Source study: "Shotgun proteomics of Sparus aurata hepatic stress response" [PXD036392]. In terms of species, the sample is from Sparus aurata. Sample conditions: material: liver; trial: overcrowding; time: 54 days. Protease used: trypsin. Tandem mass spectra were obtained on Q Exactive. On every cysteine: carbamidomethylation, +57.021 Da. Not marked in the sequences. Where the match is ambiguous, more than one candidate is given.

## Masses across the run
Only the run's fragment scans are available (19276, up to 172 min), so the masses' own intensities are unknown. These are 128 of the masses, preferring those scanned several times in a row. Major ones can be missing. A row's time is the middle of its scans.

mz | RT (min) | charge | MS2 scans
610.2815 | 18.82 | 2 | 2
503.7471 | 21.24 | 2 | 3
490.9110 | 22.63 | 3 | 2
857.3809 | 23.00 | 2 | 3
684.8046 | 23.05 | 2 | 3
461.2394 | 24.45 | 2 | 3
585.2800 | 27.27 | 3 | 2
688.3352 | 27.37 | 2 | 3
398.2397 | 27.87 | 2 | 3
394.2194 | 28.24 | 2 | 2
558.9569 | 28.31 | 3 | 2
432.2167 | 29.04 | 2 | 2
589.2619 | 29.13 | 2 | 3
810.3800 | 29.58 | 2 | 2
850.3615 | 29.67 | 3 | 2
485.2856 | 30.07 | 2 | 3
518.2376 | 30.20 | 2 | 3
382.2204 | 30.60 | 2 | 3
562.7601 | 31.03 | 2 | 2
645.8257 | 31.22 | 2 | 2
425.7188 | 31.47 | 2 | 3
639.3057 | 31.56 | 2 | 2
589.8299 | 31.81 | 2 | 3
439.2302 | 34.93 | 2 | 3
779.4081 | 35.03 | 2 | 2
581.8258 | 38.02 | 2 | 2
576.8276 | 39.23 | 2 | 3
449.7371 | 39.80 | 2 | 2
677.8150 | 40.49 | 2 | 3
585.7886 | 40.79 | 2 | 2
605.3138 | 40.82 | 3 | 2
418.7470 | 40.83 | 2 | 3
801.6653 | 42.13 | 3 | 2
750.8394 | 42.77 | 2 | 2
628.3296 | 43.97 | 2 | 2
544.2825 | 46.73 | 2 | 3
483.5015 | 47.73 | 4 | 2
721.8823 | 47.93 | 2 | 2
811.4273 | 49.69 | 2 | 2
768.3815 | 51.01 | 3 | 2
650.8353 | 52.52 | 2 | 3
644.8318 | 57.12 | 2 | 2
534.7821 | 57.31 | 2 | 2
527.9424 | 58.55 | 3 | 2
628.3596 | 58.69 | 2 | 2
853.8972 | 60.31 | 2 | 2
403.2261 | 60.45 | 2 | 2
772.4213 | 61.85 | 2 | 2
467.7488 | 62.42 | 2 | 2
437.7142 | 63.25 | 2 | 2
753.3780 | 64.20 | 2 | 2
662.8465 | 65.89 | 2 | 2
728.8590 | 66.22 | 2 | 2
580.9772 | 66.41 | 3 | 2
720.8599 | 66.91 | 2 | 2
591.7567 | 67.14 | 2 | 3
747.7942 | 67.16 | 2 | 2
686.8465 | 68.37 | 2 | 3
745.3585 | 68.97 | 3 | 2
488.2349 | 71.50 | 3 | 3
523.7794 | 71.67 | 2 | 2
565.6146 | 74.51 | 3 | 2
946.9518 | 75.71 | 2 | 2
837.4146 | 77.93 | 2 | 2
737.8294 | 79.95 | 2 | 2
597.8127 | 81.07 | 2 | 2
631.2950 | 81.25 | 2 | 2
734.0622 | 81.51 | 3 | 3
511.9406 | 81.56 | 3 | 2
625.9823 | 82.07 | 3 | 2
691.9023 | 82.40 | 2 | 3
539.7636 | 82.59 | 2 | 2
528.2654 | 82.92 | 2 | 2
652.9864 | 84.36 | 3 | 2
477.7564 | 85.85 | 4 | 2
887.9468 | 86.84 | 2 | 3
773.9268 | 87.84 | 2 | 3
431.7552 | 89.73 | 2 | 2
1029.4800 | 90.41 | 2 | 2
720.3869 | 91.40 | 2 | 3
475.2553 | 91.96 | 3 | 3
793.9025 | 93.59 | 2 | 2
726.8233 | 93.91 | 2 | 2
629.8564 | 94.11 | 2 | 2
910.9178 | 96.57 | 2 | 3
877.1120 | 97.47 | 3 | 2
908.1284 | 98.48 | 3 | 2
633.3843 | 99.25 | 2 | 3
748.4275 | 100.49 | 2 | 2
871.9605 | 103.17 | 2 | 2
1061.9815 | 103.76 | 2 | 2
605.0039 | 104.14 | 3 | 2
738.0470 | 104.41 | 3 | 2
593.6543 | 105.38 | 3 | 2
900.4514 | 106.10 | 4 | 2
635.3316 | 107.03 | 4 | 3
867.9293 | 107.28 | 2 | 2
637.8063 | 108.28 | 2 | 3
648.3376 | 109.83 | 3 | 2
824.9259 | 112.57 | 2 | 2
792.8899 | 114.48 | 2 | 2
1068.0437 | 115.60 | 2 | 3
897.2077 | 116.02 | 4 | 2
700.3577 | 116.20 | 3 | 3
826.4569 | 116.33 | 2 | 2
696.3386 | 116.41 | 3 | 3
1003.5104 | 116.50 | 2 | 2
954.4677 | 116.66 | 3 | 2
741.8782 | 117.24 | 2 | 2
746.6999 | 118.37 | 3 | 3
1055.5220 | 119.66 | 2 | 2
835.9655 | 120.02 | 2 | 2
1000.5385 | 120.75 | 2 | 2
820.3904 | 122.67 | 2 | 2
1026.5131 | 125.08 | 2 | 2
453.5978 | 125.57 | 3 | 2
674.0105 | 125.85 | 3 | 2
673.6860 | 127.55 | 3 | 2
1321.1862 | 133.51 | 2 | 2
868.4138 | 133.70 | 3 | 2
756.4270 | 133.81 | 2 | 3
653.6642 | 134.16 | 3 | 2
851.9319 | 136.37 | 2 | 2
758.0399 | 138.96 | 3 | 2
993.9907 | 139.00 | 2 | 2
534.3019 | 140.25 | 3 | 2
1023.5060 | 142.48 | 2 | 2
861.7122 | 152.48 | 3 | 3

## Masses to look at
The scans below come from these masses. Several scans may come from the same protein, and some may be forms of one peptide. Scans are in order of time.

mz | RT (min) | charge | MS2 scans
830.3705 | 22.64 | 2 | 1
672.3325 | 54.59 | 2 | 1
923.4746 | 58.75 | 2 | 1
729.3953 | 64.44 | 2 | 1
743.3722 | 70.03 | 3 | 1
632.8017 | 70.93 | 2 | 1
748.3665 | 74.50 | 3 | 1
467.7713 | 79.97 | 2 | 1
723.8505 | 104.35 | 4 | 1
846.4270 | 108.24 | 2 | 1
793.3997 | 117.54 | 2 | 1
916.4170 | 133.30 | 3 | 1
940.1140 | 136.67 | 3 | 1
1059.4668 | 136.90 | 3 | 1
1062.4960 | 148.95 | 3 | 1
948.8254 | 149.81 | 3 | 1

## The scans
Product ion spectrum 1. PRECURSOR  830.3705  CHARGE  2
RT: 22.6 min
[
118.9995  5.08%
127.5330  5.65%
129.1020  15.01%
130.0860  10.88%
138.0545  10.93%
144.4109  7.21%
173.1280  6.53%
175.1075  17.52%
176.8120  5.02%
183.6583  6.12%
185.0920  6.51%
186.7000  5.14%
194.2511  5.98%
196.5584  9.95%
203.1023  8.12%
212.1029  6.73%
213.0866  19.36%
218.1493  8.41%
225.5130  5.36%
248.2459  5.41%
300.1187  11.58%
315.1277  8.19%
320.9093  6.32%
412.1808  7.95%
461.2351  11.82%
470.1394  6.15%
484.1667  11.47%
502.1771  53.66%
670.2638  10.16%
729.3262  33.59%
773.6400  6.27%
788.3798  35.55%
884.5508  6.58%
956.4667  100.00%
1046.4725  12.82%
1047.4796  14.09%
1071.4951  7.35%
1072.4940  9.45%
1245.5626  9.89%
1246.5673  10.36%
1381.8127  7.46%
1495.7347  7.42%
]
Fragment assignments: y1-18 at 129.1020, y1-17 at 130.0860, a2 at 175.1075, b2-18 at 185.0920, b2 at 203.1023, internal PD at 213.0866, y2 at 218.1493, internal PDS at 300.1187, internal AGDA at 315.1277, y5 at 461.2351, internal PDSSD at 502.1771, y15(2+) at 729.3262, y8 at 788.3798, y10 at 956.4667, y11 at 1071.4951, y11 13C at 1072.4940, y13 at 1245.5626, y13 13C at 1246.5673
Shortlist:
#1 TTPDSSDPAPTEAGDAK (90%)
Source protein: Deoxynucleotidyltransferase, terminal, interacting protein 2 (dnttip2, A0A671VJ26)

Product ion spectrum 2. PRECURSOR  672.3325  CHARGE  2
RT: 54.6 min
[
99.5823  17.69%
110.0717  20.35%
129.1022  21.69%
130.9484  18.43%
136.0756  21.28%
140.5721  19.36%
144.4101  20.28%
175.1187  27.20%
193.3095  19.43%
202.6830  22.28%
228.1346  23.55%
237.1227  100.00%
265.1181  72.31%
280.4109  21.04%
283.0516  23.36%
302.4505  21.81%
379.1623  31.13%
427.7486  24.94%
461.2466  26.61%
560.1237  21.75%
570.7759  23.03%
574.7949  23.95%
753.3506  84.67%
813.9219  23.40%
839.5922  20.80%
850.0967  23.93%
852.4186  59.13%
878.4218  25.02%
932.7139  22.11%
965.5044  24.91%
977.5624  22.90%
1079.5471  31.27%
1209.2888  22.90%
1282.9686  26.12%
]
Fragment assignments: imm Y at 136.0756, y1 at 175.1187, internal NI at 228.1346, a2 at 237.1227, b2 at 265.1181, b3 at 379.1623, y4 at 461.2466, y6 at 753.3506, y7 at 852.4186, y8 at 965.5044, y9 at 1079.5471
Shortlist:
#1 TYNIVYEQASR (99%)
Source protein: Vitellogenin domain-containing protein (pum2, A0A671W5P2)

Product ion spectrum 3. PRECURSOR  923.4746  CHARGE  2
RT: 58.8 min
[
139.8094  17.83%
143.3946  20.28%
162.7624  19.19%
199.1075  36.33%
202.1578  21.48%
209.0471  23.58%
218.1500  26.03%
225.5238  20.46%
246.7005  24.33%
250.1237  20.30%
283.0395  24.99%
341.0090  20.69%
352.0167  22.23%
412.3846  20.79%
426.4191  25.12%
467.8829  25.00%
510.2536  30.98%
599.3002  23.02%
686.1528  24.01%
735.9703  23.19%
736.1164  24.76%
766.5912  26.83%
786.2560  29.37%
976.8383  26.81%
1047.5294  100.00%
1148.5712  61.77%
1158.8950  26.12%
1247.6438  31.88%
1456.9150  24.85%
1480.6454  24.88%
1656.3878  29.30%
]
Fragment assignments: b2 at 199.1075, b5-18 at 510.2536, b6 at 599.3002, y10 at 1047.5294, y11 at 1148.5712, y12 at 1247.6438
Shortlist:
#1 TPISEAVTPTQDVASTTK (60%)
#2 other (40%)
Source protein: Vitronectin a (VTN, A0A671XL13), if the peptide is right

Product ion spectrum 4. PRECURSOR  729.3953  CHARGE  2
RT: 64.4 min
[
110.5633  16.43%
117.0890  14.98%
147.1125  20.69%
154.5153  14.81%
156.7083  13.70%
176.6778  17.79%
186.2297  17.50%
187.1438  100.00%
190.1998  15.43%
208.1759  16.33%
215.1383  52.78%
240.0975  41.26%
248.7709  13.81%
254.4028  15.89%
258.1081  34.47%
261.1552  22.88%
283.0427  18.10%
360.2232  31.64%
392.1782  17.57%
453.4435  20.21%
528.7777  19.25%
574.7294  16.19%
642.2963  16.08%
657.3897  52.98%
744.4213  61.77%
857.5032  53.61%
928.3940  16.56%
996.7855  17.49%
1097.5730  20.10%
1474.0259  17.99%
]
Fragment assignments: y1 at 147.1125, a2 at 187.1438, b2 at 215.1383, internal EQ-18 at 240.0975, internal EQ at 258.1081, y2 at 261.1552, y3 at 360.2232, y6 at 657.3897, y7 at 744.4213, y8 at 857.5032, y10-17 at 1097.5730
Shortlist:
#1 TLEQEISPTVVNK (99%)
Source protein: Serpin peptidase inhibitor, clade D (heparin cofactor), member 1 (SERPIND1, A0A671Y9G7)

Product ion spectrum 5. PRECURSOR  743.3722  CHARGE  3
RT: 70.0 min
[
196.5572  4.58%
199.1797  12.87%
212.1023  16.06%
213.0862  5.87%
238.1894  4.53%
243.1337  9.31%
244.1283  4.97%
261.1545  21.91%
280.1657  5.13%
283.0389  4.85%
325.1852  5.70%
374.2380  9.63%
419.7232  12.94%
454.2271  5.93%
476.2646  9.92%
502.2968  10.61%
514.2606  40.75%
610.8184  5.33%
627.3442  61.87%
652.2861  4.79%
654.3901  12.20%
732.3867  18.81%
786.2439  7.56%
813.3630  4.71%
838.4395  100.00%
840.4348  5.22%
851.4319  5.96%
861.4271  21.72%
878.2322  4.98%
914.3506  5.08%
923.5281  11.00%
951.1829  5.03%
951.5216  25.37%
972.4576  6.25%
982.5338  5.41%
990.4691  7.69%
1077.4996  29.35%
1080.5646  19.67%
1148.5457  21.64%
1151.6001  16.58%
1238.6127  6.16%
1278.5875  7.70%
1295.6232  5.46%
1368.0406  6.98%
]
Fragment assignments: internal PN at 212.1023, internal LE at 243.1337, y2-17 at 244.1283, y2 at 261.1545, internal LPN at 325.1852, y3 at 374.2380, b7(2+) at 419.7232, internal PNLE at 454.2271, b8(2+) at 476.2646, y4 at 502.2968, b4 at 514.2606, b11-18(2+) at 610.8184, b5 at 627.3442, y6 at 732.3867, b7 at 838.4395, y7 at 861.4271, a8 at 923.5281, b8 at 951.5216, y8-18 at 972.4576, y8 at 990.4691, y9 at 1077.4996, b9 at 1080.5646, y10 at 1148.5457, b10 at 1151.6001
Shortlist:
#1 IREDLPNLEASEETEQINK (99%)
Source protein: Vacuolar protein sorting-associated protein 35 (VPS35, A0A671U9A4)

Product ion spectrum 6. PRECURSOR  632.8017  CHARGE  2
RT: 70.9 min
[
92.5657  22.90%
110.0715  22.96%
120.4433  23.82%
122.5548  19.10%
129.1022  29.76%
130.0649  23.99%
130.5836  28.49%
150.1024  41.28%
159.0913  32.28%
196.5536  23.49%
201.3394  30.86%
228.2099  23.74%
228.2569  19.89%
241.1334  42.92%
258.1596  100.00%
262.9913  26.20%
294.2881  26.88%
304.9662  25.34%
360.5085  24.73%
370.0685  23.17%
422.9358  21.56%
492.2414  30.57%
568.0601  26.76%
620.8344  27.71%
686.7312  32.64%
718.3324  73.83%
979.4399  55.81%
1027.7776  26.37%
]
Fragment assignments: imm W at 159.0913, a2 at 258.1596, y4 at 492.2414, y6 at 718.3324, y8 at 979.4399
Shortlist:
#1 WVNFPESETR (90%)
Source protein: Vitellogenin domain-containing protein (pum2, A0A671W5P2)

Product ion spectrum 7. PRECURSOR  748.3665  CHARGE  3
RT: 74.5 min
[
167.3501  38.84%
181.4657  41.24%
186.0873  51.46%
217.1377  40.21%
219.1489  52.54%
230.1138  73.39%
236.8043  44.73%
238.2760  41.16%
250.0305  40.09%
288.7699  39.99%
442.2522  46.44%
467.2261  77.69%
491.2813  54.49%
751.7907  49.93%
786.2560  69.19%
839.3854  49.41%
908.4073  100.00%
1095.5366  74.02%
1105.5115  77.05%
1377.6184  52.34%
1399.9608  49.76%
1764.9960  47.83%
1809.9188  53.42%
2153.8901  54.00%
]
Fragment assignments: b4 at 467.2261, y5 at 491.2813, b8 at 839.3854, b9-18 at 908.4073, y11 at 1105.5115
Shortlist:
#1 HSELSEGVSVLDDNGNVVGTSK (60%)
#2 other (40%)
Source protein: Sidoreflexin (SFXN5, A0A671W409), if the peptide is right

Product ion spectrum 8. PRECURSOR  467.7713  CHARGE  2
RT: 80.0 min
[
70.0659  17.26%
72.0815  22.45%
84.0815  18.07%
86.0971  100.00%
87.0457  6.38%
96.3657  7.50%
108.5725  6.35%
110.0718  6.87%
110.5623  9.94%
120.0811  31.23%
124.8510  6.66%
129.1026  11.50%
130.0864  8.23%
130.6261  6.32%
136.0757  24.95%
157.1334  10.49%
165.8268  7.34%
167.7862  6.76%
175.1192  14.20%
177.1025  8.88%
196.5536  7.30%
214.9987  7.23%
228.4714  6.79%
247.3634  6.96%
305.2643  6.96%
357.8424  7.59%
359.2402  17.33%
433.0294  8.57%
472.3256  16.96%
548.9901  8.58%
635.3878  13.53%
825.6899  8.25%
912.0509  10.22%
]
Fragment assignments: imm L/I at 86.0971, imm Y at 136.0757, y1 at 175.1192, y3 at 359.2402, y4 at 472.3256, y5 at 635.3878
Shortlist:
#1 ADLYILAR (98%)
Source protein: Acetylserotonin O-methyltransferase-like (ASMTL, A0A671Y722)

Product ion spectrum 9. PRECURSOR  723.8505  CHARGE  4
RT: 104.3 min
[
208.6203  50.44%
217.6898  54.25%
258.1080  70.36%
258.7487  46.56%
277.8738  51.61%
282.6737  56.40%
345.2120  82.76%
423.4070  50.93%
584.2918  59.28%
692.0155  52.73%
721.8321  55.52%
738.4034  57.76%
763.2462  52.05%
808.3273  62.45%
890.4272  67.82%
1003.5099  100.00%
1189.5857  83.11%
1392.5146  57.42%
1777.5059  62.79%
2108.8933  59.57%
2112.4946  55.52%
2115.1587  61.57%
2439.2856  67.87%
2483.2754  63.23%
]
Fragment assignments: none
Shortlist: unassigned

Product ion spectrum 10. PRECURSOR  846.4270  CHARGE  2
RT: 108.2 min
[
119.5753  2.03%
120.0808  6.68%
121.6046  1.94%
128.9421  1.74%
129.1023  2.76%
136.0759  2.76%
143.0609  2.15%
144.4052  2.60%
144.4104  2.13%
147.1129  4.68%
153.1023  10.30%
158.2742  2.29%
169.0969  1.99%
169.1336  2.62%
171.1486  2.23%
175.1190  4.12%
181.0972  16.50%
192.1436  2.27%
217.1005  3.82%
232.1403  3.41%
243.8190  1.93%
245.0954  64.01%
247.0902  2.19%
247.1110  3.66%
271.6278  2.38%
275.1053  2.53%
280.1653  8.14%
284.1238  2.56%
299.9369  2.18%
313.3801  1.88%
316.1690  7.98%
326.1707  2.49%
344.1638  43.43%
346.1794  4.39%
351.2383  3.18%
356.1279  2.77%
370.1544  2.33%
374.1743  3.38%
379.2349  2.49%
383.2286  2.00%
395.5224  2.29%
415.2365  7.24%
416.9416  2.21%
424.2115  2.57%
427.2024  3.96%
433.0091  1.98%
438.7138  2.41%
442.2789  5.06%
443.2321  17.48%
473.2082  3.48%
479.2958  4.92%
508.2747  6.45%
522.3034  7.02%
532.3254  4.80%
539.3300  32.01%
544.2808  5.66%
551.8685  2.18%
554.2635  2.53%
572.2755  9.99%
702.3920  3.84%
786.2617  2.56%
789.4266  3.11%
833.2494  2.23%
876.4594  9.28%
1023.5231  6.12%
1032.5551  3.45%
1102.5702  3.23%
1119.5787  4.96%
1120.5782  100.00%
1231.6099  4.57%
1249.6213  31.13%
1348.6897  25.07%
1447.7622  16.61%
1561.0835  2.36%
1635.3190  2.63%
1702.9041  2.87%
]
Fragment assignments: none
Shortlist: no reliable match

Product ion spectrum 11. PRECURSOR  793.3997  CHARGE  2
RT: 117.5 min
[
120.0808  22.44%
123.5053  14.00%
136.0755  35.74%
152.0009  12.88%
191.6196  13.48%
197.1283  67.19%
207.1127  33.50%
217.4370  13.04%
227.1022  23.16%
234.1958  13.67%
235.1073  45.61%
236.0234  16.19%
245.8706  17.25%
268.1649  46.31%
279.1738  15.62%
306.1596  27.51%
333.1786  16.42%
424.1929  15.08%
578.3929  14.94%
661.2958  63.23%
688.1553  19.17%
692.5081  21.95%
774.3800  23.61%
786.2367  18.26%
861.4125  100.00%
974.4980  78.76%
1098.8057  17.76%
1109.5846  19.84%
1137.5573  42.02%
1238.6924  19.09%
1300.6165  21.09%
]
Fragment assignments: imm Y at 136.0755, b2-18 at 197.1283, internal AY-28 at 207.1127, internal PE at 227.1022, internal AY at 235.1073, b3-18 at 268.1649, y2 at 306.1596, y5 at 661.2958, y6 at 774.3800, y7 at 861.4125, y8 at 974.4980, y9 at 1137.5573, y10 at 1300.6165
Shortlist:
#1 LTAYYLSLPEEMR (99%)
Source protein: Asparagine synthetase [glutamine-hydrolyzing] (ASNS, A0A671WEI7)

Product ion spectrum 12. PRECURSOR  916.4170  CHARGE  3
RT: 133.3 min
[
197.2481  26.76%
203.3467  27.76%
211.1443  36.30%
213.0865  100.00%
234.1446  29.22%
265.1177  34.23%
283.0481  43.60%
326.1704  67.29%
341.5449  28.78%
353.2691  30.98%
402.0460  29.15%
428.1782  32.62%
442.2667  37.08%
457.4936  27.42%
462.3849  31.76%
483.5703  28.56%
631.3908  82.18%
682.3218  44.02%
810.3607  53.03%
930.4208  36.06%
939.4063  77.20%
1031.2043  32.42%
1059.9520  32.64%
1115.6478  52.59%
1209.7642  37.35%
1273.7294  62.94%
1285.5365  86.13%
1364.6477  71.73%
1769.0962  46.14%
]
Fragment assignments: y2 at 234.1446, internal PDL at 326.1704, y12(2+) at 682.3218, y7 at 810.3607, y8 at 939.4063, b12 at 1285.5365
Shortlist:
#1 APIATVEEEDDDVPDLVENFDEASK (60%)
#2 other (40%)
Source protein: Transcription factor BTF3 (BTF3, A0A671VZR6), if the peptide is right

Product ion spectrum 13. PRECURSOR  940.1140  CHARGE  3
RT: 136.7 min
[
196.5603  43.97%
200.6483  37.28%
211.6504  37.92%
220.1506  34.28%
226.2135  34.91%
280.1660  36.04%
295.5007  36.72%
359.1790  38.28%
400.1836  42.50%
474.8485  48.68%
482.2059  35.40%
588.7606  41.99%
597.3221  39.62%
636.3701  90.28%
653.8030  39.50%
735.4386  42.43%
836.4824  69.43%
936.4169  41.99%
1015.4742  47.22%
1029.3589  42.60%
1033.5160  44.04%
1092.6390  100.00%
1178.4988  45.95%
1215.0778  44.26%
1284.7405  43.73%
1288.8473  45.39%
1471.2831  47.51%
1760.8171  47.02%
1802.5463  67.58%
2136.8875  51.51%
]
Fragment assignments: none
Shortlist: unknown

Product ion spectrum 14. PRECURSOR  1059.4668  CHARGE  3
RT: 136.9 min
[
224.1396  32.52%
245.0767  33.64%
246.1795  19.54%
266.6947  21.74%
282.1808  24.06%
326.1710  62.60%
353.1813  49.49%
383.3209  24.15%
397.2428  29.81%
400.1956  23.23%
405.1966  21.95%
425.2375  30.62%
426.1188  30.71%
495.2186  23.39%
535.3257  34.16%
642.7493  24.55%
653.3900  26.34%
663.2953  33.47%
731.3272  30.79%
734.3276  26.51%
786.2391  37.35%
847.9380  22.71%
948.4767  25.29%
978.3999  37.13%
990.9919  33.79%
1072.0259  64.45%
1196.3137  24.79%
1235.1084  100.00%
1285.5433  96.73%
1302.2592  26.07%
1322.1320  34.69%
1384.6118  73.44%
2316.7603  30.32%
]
Fragment assignments: b3 at 282.1808, internal PDL at 326.1710, internal VPDL at 425.2375, b6-18 at 535.3257, y6 at 663.2953, y7 at 734.3276, y9 at 978.3999, b12 at 1285.5433, b13 at 1384.6118
Shortlist:
#1 APIATVEEEDDDVPDLVENFDEASKDEAN (60%)
#2 other (40%)
Source protein: Transcription factor BTF3 (BTF3, A0A671VZR6), if the peptide is right

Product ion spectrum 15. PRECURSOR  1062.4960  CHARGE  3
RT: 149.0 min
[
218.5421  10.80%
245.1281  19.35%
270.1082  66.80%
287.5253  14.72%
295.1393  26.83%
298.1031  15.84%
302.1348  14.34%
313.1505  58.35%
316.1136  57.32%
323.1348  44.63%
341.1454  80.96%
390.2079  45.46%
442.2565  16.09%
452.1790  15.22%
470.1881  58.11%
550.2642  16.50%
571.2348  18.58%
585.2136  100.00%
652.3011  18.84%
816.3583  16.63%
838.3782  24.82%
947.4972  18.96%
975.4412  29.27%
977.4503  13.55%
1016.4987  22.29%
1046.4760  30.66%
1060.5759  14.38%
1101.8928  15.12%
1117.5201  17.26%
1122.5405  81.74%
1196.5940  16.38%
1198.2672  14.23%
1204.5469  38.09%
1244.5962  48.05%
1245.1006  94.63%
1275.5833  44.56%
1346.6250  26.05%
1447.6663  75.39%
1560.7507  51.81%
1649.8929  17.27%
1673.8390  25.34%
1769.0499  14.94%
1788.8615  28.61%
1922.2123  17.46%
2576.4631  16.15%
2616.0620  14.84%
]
Fragment assignments: internal PF at 245.1281, b3 at 270.1082, internal AED-18 at 298.1031, internal TAE at 302.1348, a4 at 313.1505, internal AED at 316.1136, b4-18 at 323.1348, b4 at 341.1454, y3 at 390.2079, b5-18 at 452.1790, b5 at 470.1881, internal PDGSVD at 571.2348, b6 at 585.2136, y5 at 652.3011, y6 at 838.3782, y7 at 975.4412, y19(2+) at 1016.4987, y8 at 1046.4760, y9 at 1117.5201, y21(2+) at 1122.5405, y10 at 1204.5469, y23(2+) at 1244.5962, y23(2+) 13C at 1245.1006, y11 at 1275.5833, y12 at 1346.6250, y13 at 1447.6663, y14 at 1560.7507, y15 at 1673.8390, y16 at 1788.8615
Shortlist:
#1 [-17.0265]-QGTAEDLPFPDGSVDLLTAASAAHWFDQSR (99%)
Source protein: Zgc:162396 (zgc:162396, A0A671VYS5)

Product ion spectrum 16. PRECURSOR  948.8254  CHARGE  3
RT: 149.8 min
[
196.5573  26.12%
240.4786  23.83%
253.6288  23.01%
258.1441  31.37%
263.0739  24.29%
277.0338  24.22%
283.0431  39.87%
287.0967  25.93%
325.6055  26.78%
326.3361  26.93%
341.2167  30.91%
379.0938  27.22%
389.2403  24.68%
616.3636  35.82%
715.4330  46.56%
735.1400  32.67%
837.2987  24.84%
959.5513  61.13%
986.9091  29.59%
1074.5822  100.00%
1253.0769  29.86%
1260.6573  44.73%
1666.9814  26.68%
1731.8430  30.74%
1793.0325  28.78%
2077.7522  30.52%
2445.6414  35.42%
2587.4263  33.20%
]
Fragment assignments: y2-18 at 258.1441, internal NDG at 287.0967, b3 at 341.2167, y3 at 389.2403, y5 at 616.3636, y6 at 715.4330, y8 at 959.5513, y9 at 1074.5822, y10 at 1260.6573, y15 at 1731.8430
Shortlist:
#1 LVQFLLSNPTNDGGQWDMLVNLIEK (90%)
Source protein: Bleomycin hydrolase (BLMH, A0A671WIL6)

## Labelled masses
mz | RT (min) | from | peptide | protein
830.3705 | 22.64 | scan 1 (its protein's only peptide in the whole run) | TTPDSSDPAPTEAGDAK | dnttip2 (rests on one peptide)
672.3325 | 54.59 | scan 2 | TYNIVYEQASR | pum2
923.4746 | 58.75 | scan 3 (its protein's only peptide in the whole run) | TPISEAVTPTQDVASTTK (uncertain) | VTN, if the peptide is right (rests on one peptide)
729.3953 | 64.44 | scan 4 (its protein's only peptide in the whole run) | TLEQEISPTVVNK | SERPIND1 (rests on one peptide)
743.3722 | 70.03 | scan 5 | IREDLPNLEASEETEQINK | VPS35
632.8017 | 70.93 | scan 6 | WVNFPESETR | pum2
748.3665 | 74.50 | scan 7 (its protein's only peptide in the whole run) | HSELSEGVSVLDDNGNVVGTSK (uncertain) | SFXN5, if the peptide is right (rests on one peptide)
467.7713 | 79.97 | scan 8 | ADLYILAR | ASMTL
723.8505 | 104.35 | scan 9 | unknown | -
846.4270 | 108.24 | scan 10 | unknown | -
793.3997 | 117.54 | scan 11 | LTAYYLSLPEEMR | ASNS
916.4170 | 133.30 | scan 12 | APIATVEEEDDDVPDLVENFDEASK (uncertain) | BTF3, if the peptide is right
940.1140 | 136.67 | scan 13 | unknown | -
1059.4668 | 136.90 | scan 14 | APIATVEEEDDDVPDLVENFDEASKDEAN (uncertain) | BTF3, if the peptide is right
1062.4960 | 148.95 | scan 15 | [-17.0265]-QGTAEDLPFPDGSVDLLTAASAAHWFDQSR | Zgc:162396 (A0A671VYS5)
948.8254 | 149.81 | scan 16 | LVQFLLSNPTNDGGQWDMLVNLIEK | BLMH

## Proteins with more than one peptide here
- Scans 2 and 6: 2 peptides of Vitellogenin domain-containing protein (pum2, A0A671W5P2). These scans cover residues 711-720 and 2751-2761 of its 3065 residues.